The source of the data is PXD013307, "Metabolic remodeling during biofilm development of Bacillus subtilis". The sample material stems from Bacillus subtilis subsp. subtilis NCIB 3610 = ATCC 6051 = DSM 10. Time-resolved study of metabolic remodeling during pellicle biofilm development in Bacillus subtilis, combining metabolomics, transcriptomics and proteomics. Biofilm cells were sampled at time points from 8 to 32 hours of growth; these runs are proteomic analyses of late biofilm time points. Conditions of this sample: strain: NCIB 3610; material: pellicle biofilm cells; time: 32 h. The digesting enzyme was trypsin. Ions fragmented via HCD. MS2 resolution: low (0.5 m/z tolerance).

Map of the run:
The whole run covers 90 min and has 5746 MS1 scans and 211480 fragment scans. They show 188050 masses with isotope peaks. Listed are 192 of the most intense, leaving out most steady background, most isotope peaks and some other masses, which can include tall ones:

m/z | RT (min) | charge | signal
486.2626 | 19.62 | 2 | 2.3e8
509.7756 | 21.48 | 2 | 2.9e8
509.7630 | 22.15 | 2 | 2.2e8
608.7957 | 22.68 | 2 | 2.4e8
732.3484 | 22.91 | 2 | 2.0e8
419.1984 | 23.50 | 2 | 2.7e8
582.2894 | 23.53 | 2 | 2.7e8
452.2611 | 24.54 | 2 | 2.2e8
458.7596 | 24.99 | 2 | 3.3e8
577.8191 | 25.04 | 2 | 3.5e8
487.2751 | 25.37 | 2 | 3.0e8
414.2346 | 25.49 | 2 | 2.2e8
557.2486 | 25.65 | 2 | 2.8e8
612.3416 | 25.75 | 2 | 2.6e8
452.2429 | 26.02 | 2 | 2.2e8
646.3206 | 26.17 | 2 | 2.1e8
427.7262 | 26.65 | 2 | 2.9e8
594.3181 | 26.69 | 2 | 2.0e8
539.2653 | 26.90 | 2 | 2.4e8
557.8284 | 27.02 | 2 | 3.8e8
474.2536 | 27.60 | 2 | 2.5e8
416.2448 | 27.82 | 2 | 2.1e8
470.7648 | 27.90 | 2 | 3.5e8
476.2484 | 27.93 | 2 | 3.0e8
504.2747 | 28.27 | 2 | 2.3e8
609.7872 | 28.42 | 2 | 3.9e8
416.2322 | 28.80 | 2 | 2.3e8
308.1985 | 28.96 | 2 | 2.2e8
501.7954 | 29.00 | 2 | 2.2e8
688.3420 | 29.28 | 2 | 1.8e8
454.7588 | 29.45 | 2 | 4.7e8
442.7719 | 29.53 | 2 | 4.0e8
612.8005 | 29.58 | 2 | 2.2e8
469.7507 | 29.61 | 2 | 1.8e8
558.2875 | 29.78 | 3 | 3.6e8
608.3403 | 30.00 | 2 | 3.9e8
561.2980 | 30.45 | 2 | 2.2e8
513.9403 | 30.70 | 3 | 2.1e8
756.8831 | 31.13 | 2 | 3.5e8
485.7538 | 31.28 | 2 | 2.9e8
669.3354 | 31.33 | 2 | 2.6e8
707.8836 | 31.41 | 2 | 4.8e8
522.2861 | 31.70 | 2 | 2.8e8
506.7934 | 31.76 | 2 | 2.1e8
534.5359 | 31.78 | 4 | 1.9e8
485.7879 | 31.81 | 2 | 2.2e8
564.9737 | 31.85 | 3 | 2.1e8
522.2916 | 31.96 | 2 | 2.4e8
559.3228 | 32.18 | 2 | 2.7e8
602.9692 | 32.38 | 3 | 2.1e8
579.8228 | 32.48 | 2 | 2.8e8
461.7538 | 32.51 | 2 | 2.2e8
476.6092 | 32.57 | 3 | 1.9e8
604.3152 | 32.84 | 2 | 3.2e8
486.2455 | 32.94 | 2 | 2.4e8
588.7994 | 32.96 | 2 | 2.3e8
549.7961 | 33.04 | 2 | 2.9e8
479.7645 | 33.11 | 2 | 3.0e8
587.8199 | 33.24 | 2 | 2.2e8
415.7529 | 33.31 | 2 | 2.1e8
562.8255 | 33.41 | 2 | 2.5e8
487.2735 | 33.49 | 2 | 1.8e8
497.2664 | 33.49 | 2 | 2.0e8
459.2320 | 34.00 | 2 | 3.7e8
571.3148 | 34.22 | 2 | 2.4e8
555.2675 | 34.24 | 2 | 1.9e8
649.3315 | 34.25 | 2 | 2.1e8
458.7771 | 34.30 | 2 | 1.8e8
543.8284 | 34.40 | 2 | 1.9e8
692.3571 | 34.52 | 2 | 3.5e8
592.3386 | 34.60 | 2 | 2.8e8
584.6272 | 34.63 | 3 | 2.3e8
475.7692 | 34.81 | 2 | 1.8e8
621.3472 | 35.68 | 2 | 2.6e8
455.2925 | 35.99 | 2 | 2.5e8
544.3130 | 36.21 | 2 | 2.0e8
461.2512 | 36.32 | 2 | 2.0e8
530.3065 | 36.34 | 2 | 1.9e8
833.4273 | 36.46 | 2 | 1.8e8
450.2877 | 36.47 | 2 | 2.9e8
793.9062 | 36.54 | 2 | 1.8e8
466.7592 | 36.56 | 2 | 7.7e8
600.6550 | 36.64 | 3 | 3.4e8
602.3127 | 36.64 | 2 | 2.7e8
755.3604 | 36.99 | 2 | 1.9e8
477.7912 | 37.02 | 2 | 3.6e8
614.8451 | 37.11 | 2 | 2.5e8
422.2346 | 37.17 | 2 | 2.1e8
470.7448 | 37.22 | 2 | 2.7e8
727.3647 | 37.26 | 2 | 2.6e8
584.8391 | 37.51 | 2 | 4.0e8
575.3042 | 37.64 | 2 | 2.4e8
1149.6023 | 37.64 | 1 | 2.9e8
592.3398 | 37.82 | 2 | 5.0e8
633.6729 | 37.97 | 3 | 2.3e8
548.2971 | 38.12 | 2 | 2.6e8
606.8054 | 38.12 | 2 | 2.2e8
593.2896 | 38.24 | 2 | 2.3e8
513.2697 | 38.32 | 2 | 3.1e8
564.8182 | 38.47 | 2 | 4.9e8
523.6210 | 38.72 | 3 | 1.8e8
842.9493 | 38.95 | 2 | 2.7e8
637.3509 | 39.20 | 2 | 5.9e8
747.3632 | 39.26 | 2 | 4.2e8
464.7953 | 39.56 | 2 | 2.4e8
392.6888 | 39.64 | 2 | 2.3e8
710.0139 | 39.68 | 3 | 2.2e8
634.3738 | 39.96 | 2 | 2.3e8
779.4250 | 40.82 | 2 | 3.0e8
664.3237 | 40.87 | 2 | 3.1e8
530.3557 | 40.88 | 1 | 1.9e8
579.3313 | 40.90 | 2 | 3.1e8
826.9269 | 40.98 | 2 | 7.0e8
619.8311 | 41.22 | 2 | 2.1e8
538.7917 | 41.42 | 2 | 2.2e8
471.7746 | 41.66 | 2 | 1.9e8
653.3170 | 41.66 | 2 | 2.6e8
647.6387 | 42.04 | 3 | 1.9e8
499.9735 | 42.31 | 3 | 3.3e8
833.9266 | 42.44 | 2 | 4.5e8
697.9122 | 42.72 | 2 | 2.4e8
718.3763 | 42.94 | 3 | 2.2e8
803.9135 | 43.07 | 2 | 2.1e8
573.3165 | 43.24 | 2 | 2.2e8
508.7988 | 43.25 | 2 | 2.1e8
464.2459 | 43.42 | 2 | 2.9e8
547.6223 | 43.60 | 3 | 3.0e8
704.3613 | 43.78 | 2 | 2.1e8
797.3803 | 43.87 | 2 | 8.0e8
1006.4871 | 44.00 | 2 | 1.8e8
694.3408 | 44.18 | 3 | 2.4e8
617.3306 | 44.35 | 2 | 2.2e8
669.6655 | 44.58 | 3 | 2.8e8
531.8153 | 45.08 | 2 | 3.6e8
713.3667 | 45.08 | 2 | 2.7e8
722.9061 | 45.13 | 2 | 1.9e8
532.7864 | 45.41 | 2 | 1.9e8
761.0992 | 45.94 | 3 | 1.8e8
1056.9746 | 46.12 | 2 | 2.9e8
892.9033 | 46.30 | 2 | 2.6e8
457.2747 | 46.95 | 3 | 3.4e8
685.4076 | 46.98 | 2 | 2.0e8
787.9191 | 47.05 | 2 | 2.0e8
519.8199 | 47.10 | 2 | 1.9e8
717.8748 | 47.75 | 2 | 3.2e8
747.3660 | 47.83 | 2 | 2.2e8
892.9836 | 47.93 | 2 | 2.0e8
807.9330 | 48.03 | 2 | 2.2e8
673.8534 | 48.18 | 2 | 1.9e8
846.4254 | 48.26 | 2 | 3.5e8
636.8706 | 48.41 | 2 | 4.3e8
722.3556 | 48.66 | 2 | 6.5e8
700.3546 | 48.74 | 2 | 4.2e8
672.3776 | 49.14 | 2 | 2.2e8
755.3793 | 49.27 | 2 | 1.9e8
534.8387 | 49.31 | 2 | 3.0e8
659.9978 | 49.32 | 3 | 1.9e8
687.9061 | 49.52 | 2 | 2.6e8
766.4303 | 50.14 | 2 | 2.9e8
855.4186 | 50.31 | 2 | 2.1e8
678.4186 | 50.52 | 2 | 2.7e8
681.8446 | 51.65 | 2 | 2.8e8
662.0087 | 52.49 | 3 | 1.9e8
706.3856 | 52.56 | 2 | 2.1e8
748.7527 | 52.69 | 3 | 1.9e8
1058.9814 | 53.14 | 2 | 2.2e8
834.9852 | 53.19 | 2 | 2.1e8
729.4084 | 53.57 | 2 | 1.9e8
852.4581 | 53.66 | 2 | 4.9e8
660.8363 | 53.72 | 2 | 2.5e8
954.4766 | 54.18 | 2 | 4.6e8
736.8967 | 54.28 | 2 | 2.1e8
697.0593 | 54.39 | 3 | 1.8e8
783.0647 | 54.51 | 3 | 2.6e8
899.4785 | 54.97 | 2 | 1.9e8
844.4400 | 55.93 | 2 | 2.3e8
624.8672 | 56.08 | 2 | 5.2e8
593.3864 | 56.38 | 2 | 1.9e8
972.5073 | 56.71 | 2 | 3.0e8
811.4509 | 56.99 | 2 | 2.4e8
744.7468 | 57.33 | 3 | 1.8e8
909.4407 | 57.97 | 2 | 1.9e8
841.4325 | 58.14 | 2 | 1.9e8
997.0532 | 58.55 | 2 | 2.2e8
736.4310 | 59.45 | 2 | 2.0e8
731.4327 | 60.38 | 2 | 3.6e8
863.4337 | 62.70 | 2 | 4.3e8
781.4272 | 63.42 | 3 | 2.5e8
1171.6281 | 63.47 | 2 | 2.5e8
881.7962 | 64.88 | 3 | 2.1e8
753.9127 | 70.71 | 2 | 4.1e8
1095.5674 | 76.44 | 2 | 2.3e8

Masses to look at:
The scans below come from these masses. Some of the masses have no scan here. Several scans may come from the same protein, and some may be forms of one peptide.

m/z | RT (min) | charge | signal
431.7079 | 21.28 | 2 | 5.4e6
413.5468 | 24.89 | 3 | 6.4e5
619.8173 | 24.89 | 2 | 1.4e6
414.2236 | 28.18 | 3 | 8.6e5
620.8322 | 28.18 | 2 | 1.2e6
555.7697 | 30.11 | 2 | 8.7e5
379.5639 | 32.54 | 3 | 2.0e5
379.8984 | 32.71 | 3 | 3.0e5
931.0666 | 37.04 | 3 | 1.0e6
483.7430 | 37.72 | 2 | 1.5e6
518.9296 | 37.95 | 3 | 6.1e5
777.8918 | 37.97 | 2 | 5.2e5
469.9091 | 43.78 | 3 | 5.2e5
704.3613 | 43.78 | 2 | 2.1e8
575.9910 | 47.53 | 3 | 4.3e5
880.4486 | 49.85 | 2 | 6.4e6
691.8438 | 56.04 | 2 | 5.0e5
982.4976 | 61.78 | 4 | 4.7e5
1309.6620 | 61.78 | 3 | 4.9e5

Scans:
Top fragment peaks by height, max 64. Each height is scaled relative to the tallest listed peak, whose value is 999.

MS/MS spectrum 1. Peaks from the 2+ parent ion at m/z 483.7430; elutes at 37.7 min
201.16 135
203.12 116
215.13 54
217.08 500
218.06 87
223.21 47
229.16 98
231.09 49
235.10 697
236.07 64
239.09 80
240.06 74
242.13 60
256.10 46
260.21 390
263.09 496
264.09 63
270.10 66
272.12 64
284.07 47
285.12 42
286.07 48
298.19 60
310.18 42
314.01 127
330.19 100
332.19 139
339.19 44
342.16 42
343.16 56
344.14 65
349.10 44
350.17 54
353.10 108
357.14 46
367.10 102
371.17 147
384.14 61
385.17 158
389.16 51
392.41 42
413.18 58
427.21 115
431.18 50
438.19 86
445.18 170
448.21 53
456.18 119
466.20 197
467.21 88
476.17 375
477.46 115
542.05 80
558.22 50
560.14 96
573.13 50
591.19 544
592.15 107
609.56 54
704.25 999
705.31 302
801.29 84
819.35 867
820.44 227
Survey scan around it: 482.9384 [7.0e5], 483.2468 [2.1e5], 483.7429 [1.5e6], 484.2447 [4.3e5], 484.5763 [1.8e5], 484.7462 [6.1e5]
Best hit: FDLDSELK [0.98]
From: Uncharacterized protein YjqA (yjqA, O34593)
Identified fragments:
235.10  a2
242.13  y2-H2O
260.21  y2
263.09  b2
371.17  y3-H2O
389.16  y3
476.17  y4
560.14  b5-H2O
591.19  y5
592.15  y5 M+1
704.25  y6
705.31  y6 M+1
801.29  y7-H2O
819.35  y7

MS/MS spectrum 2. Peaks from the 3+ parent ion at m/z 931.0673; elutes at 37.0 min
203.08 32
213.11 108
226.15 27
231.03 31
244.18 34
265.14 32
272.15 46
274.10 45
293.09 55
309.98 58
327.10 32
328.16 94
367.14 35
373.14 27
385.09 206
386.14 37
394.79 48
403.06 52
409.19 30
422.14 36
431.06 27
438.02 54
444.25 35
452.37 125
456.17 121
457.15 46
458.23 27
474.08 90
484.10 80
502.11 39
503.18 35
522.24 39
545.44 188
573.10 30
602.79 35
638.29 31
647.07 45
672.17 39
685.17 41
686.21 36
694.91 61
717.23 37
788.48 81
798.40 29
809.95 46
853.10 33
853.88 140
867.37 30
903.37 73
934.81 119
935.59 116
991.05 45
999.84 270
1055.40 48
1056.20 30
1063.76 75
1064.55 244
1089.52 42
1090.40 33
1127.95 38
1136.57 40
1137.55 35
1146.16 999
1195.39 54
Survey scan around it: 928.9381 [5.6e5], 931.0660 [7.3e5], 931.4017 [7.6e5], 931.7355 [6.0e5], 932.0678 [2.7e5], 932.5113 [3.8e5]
Best hit: ETDGVYEEYSTELADADDREAQER [0.99]
From: Uncharacterized protein YfhD (yfhD, O31572)
Identified fragments:
203.08  a2
213.11  b2-H2O
231.03  b2
328.16  b3-H2O
385.09  b4-H2O
386.14  b4-H2O M+1
403.06  b4
452.37  y7 2+
474.08  a5
484.10  b5-H2O
502.11  b5
545.44  y9 2+
694.91  y12 2+
788.48  y6
853.88  y15 2+
903.37  y7
934.81  y16 2+
999.84  y17 2+
1089.52  y9
1090.40  y9 M+1

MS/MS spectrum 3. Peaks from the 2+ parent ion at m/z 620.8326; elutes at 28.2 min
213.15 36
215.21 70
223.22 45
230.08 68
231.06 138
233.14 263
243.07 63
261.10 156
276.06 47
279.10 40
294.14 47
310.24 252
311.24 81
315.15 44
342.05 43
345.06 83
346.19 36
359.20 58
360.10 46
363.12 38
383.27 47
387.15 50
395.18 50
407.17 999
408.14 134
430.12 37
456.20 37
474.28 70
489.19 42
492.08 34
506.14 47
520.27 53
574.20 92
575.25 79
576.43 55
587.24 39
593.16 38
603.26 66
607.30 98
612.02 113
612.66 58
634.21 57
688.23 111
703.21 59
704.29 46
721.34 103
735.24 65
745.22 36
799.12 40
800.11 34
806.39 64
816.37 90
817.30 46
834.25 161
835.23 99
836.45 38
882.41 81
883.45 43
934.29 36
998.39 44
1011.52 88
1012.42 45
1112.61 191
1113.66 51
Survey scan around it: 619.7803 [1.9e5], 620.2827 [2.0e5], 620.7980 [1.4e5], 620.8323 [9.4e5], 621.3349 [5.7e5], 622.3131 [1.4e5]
Best hit: KTEFQSIPYK [0.99]
From: Uncharacterized protein YjqA (yjqA, O34593)
Identified fragments:
213.15  b2-NH3
230.08  b2
310.24  y2
342.05  b3-NH3
359.20  b3
407.17  y3
408.14  y3 M+1
489.19  b4-NH3
520.27  y4
607.30  y5
612.02  parent-H2O 2+
634.21  b5
703.21  b6-H2O
721.34  b6
806.39  a7
816.37  b7-H2O
834.25  b7
835.23  b7 M+1
882.41  y7
883.45  y7 M+1
1011.52  y8
1012.42  y8 M+1
1112.61  y9
1113.66  y9 M+1

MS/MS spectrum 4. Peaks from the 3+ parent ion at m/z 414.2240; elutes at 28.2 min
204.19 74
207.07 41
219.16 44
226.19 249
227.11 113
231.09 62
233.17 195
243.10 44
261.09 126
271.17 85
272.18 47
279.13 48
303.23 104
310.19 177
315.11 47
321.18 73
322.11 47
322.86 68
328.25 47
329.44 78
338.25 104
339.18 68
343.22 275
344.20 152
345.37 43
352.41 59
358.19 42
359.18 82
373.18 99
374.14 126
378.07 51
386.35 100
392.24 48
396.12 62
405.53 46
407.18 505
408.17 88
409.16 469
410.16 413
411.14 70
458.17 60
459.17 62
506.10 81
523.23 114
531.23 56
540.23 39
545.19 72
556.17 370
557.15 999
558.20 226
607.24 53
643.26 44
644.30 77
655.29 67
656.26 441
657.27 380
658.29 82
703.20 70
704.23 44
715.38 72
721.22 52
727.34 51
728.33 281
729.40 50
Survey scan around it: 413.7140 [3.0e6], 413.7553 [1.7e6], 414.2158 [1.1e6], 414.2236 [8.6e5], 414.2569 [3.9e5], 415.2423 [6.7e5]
The same neutral mass as scan 3, in a different charge state and at about the same time. The peaks in common include scan 3's b3, b6, y2, y3 and y5.
Best hit: KTEFQSIPYK [0.99]
From: Uncharacterized protein YjqA (yjqA, O34593)
Identified fragments:
310.19  y2
359.18  b3
407.18  y3
408.17  y3 M+1
506.10  b4 or y8 2+
557.15  y9 2+
607.24  y5
721.22  b6

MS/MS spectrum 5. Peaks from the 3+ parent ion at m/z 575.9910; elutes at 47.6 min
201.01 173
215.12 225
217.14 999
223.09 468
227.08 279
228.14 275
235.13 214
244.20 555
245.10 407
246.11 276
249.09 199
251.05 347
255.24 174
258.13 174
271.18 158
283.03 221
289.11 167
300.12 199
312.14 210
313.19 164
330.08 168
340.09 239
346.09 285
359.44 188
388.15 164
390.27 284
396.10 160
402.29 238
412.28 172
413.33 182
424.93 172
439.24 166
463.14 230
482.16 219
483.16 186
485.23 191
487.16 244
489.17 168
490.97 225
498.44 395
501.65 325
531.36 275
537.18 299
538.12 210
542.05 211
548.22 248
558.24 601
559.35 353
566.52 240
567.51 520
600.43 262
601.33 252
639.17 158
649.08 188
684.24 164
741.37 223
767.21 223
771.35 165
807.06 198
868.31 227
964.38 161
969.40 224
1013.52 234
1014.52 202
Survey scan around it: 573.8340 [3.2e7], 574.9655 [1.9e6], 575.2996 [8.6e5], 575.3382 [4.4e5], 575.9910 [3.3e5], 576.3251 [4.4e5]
Best hit: MINITAITTEHQLLK [0.98]
From: Putative metal ion transporter YfjQ (yfjQ, O31543)
Identified fragments:
217.14  a2
227.08  b2-H2O
485.23  y8 2+
501.65  y4
542.05  y9 2+
741.37  y13 2+
868.31  y7
969.40  y8

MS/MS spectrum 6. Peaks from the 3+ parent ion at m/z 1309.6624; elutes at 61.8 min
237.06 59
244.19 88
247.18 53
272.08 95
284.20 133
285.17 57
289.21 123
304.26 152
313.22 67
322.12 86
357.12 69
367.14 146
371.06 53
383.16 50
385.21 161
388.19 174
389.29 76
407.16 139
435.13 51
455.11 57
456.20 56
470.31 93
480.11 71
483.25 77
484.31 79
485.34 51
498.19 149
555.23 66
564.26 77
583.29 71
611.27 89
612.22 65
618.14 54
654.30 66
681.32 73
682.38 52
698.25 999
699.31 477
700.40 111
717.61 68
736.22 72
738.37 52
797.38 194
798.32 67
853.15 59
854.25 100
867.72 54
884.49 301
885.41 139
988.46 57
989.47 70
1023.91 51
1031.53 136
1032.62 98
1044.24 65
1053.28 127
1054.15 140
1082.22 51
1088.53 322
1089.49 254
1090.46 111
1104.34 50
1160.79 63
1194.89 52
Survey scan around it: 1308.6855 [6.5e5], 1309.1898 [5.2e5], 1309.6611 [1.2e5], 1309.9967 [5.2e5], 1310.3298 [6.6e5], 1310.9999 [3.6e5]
Best hit: YTGLEGDVLGIDRFGASAPGETIINEYGFSVPNVVNR [0.90]
From: Transketolase (tkt, P45694)
Identified fragments:
237.06  a2
244.19  y4 2+
272.08  y2-NH3
289.21  y2
322.12  b3
388.19  y3
407.16  a4
435.13  b4
470.31  y4-NH3
564.26  b5
583.29  y5-H2O
681.32  y6-NH3
698.25  y6
699.31  y6 M+1
736.22  b7
797.38  y7 or b15 2+
884.49  y8
885.41  y8 M+1
1031.53  y9
1032.62  y9 M+1
1053.28  y19 2+ or b21 2+
1088.53  y10
1089.49  y10 M+1

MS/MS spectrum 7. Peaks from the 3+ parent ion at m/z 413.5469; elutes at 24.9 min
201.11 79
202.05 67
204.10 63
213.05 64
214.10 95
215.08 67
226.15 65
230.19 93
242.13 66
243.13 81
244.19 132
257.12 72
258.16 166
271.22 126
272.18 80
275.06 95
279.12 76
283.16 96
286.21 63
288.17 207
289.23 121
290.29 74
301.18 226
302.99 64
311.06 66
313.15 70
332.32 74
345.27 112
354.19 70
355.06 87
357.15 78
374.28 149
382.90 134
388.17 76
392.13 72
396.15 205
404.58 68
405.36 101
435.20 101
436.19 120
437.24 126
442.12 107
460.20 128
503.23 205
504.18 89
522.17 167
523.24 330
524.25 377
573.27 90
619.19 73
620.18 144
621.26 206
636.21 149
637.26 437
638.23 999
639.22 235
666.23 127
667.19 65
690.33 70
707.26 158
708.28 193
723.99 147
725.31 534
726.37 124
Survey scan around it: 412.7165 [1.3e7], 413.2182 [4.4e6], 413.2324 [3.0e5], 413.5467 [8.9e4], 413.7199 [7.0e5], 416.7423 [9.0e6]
Best hit: KDESIYDIQK [0.90]
From: Uncharacterized protein YjqA (yjqA, O34593)
Identified fragments:
226.15  b2-H2O
244.19  b2
257.12  y2-H2O
258.16  y2-NH3
275.06  y2
355.06  b3-H2O
388.17  y3
442.12  b4-H2O
460.20  b4
503.23  y4
504.18  y4 M+1
573.27  b5
666.23  y5
667.19  y5 M+1

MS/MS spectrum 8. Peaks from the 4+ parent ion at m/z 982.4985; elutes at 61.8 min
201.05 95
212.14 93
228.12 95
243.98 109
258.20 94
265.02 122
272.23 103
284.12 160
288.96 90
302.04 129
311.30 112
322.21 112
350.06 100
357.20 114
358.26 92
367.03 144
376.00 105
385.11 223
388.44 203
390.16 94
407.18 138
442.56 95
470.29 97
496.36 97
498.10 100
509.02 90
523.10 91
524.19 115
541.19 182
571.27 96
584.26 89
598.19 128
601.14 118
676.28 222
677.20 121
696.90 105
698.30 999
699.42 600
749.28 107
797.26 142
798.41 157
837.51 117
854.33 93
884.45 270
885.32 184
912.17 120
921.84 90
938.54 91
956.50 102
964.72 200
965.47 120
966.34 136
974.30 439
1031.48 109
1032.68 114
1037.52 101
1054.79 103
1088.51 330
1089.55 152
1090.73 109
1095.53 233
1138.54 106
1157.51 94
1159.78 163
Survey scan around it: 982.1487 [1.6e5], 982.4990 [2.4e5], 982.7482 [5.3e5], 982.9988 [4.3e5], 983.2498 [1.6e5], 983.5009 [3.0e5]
The same neutral mass as scan 6, at another charge and at about the same time. The peaks in common include that scan's b3, y2, y6, y8, y9 and y10.
Best hit: YTGLEGDVLGIDRFGASAPGETIINEYGFSVPNVVNR [0.90]
From: Transketolase (tkt, P45694)
Identified fragments:
265.02  b2
288.96  y2
322.21  b3
407.18  a4
584.26  y5-NH3
601.14  y5
698.30  y6
797.26  y7 or b15 2+
884.45  y8
885.32  y8 M+1
912.17  b18 2+
1031.48  y9
1088.51  y10
1089.55  y10 M+1

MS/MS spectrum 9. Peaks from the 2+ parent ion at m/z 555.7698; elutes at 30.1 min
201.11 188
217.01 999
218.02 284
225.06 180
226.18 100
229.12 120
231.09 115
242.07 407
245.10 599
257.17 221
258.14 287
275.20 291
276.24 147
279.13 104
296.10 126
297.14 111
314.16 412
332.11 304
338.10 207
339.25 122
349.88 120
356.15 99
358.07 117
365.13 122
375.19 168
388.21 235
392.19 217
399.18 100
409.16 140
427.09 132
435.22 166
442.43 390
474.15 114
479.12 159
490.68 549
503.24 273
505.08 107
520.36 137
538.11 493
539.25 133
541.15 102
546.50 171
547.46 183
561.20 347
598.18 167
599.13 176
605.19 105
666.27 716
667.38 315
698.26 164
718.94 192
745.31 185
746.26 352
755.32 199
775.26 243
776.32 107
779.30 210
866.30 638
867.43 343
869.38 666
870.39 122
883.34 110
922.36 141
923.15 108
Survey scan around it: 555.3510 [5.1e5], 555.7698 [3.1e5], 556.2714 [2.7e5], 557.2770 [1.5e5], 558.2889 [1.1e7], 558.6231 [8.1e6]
Against scan 7, the neutral mass is about 128.09 Da lighter. Shared peaks include scan 7's y2, y3, y4 and y5. Shifted by that mass: scan 7's b4 to 332.11 (b3 here).
Best hit: DESIYDIQK [0.99]
From: Uncharacterized protein YjqA (yjqA, O34593)
Identified fragments:
217.01  a2
245.10  b2
257.17  y2-H2O
258.14  y2-NH3
275.20  y2
314.16  b3-H2O
332.11  b3
388.21  y3
427.09  b4-H2O
503.24  y4
666.27  y5
667.38  y5 M+1
779.30  y6
866.30  y7
867.43  y7 M+1

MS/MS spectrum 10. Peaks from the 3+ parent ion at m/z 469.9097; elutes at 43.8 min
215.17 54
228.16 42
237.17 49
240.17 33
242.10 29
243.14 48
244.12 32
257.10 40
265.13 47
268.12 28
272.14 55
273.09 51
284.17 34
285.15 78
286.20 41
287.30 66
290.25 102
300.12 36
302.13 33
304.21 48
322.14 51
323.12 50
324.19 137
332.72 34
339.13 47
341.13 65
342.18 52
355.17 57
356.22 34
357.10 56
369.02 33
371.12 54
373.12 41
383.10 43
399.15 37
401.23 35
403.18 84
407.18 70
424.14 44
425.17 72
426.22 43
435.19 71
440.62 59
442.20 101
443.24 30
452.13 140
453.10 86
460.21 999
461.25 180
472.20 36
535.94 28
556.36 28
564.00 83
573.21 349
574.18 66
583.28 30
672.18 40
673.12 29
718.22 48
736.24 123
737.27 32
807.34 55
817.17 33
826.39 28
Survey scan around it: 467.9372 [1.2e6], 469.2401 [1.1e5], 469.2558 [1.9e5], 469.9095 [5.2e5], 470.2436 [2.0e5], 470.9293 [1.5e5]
Compared with scan 6, this peptide measures about 2519.26 Da lighter. Shared peaks include that scan's b3, b4 and b7.
Best hit: YTGLEGDVLGIDR [0.99]
From: Transketolase (tkt, P45694)
Identified fragments:
265.13  b2
290.25  y2
322.14  b3
403.18  y3
435.19  b4
442.20  y4-H2O
460.21  y4
461.25  y4 M+1
573.21  y5
574.18  y5 M+1
736.24  b7
737.27  b7 M+1

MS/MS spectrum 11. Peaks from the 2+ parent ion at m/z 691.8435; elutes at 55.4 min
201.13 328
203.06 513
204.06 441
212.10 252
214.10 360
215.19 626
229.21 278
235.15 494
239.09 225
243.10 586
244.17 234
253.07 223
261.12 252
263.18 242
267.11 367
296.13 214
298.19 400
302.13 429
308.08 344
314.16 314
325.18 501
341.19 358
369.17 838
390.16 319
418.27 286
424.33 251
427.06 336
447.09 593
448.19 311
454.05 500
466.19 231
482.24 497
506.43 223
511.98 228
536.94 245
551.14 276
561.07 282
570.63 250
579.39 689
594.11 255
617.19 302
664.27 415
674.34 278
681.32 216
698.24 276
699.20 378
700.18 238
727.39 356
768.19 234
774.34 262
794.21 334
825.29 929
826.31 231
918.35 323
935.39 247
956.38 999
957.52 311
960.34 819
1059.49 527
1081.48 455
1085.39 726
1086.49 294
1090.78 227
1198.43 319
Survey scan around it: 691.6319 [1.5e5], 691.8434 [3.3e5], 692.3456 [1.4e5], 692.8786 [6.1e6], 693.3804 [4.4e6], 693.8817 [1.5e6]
Best hit: LAIEMGSSFGWGK [0.99]
From: Transketolase (tkt, P45694)
Identified fragments:
298.19  b3
341.19  y6 2+
390.16  y3
427.06  b4
447.09  y4
594.11  y5
681.32  y6
768.19  y7
825.29  y8
826.31  y8 M+1
918.35  b9-H2O
956.38  y9
957.52  y9 M+1
1085.39  y10
1086.49  y10 M+1
1198.43  y11

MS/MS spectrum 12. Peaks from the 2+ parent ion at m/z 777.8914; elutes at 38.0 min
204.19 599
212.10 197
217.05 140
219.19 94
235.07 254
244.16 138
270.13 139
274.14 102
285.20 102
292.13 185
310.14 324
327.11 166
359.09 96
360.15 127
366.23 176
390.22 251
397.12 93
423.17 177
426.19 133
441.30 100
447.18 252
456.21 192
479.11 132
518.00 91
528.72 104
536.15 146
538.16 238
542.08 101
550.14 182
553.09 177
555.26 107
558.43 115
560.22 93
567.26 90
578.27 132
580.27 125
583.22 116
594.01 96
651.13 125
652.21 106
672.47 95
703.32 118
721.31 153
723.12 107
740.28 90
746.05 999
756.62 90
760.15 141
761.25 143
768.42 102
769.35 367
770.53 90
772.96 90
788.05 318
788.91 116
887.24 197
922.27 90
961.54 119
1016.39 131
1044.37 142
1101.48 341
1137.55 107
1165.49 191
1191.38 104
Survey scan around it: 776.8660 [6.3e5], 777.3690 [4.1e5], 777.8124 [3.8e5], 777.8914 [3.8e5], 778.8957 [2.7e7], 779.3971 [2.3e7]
Compared with scan 11, the neutral mass is about 172.10 Da heavier. The peaks in common include scan 11's y3, y4 and y7.
Best hit: RLAIEM[Oxidation]GSSFGWGK [0.99]
From: Transketolase (tkt, P45694)
Identified fragments:
204.19  y2
270.13  b2
390.22  y3
447.18  y4
583.22  b5 or b11 2+
768.42  y7
961.54  b9
1101.48  y10
1137.55  a11
1165.49  b11

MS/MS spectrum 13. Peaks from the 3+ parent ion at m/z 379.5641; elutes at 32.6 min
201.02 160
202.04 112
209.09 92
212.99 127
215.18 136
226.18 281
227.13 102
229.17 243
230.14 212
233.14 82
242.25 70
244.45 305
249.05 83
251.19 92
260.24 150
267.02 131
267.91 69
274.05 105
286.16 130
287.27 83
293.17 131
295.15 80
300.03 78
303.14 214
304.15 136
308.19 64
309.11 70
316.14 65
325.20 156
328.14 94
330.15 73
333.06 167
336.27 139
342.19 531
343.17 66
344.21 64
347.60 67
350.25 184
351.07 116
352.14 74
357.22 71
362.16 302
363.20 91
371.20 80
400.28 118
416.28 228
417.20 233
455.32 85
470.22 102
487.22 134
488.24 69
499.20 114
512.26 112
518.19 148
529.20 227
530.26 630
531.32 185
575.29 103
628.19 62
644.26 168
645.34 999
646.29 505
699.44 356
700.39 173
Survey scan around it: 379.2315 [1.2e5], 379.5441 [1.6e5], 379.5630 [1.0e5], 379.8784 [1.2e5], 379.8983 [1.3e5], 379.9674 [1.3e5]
Best hit: LPQVPDALKR [0.95]
From: Uncharacterized protein YfhD (yfhD, O31572)
Identified fragments:
244.45  y4 2+
303.14  y2
342.19  y9 3+
350.25  y6 2+
416.28  y3
487.22  y4
512.26  y9 2+
699.44  y6
700.39  y6 M+1

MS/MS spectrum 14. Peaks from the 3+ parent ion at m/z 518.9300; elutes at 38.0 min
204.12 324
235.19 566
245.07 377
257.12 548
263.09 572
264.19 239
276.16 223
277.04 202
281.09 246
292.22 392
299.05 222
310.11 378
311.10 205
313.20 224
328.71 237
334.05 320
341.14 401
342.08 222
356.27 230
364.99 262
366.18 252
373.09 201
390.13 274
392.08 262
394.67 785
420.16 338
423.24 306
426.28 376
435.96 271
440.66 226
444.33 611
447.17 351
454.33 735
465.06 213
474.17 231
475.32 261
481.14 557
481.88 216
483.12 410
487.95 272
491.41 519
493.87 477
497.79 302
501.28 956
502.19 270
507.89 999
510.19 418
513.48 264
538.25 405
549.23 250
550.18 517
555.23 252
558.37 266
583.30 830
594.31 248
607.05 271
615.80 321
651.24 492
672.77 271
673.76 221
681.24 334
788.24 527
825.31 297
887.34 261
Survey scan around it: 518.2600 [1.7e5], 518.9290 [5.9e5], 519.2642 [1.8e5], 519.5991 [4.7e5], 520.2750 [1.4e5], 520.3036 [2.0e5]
The same neutral mass as scan 12, at another charge and at about the same time. Shared peaks include scan 12's y2, y3 and y4.
Best hit: RLAIEM[Oxidation]GSSFGWGK [0.99]
From: Transketolase (tkt, P45694)
Identified fragments:
204.12  y2
292.22  b5 2+
313.20  a3
341.14  b3
373.09  y3-NH3
390.13  y3
394.67  b7 2+
447.17  y4
454.33  b4
481.14  b9 2+
555.23  b10 2+ or a5
583.30  b5 or b11 2+
594.31  y5
681.24  y6
825.31  y8

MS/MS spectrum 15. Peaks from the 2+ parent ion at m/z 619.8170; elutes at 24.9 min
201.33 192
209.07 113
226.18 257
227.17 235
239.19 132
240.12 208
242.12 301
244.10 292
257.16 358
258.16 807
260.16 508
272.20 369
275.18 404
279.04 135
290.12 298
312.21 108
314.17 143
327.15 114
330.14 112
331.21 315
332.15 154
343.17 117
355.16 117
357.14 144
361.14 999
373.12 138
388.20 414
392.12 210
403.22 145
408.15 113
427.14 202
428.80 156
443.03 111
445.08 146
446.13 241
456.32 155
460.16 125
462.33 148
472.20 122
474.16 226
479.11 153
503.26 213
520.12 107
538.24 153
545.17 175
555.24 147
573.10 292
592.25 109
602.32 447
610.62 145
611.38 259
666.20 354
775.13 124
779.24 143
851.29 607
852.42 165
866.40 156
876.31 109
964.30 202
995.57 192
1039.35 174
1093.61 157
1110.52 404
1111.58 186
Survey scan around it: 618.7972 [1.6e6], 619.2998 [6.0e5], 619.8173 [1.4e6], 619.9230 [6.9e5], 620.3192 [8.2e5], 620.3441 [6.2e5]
Same neutral mass as scan 7, at another charge and at about the same time. Recurring here: that scan's b2, b4, y2, y3, y4 and y5.
Best hit: KDESIYDIQK [0.99]
From: Uncharacterized protein YjqA (yjqA, O34593)
Identified fragments:
226.18  b2-H2O
244.10  b2
257.16  y2-H2O
275.18  y2
355.16  b3-H2O
373.12  b3
388.20  y3
460.16  b4
503.26  y4
555.24  b5-H2O
666.20  y5
851.29  b7
852.42  b7 M+1
866.40  y7
964.30  b8
995.57  y8
1110.52  y9
1111.58  y9 M+1

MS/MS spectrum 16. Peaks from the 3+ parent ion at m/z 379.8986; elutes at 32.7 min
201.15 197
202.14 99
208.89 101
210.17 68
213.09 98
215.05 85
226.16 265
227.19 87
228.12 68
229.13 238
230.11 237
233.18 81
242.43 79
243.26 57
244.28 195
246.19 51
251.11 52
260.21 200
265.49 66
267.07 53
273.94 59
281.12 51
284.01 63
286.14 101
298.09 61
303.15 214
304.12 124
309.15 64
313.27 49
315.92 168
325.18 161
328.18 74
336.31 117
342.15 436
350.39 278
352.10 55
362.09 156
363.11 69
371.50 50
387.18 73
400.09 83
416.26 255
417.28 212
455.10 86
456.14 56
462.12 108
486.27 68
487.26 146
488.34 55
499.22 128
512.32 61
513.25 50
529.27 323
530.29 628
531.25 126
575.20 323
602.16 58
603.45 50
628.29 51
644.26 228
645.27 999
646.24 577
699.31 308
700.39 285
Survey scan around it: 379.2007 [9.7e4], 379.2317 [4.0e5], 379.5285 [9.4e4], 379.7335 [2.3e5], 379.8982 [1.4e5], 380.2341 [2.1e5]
Best hit: LPQVPDALKR at M+1 [0.99]
From: Uncharacterized protein YfhD (yfhD, O31572)
Identified fragments:
244.28  y4 2+
286.14  y2-NH3
303.15  y2
342.15  y9 3+
350.39  y6 2+
416.26  y3
487.26  y4
488.34  y4 M+1
512.32  y9 2+
602.16  y5
699.31  y6

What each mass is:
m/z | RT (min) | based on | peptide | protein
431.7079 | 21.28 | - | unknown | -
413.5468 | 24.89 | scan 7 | KDESIYDIQK | yjqA
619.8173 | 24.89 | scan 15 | KDESIYDIQK | yjqA
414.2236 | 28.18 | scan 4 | KTEFQSIPYK | yjqA
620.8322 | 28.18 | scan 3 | KTEFQSIPYK | yjqA
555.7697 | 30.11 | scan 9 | DESIYDIQK | yjqA
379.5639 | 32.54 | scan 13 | LPQVPDALKR | yfhD
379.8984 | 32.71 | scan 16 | LPQVPDALKR at M+1 | yfhD
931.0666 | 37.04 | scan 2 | ETDGVYEEYSTELADADDREAQER | yfhD
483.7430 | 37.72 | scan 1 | FDLDSELK | yjqA
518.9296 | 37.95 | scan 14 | RLAIEM[Oxidation]GSSFGWGK | tkt
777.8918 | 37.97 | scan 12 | RLAIEM[Oxidation]GSSFGWGK | tkt
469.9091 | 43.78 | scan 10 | YTGLEGDVLGIDR | tkt
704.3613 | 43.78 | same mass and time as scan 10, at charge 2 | YTGLEGDVLGIDR | tkt
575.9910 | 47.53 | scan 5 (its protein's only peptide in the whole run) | MINITAITTEHQLLK | yfjQ (rests on one peptide)
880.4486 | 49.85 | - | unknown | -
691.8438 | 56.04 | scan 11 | LAIEMGSSFGWGK | tkt
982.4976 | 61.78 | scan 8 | YTGLEGDVLGIDRFGASAPGETIINEYGFSVPNVVNR | tkt
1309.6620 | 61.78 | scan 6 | YTGLEGDVLGIDRFGASAPGETIINEYGFSVPNVVNR | tkt

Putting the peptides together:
- Scans 1, 3, 4, 7, 9 and 15: 4 peptides of Uncharacterized protein YjqA (yjqA, O34593). These scans cover residues 63-72, 85-92 and 109-118 of its 125 residues.
- Scans 2, 13 and 16: 2 peptides of Uncharacterized protein YfhD (yfhD, O31572). These scans cover residues 17-50 of its 63 residues.
- Scans 6, 8, 10, 11, 12 and 14: 4 peptides of Transketolase (tkt, P45694). These scans cover residues 610-660 of its 667 residues.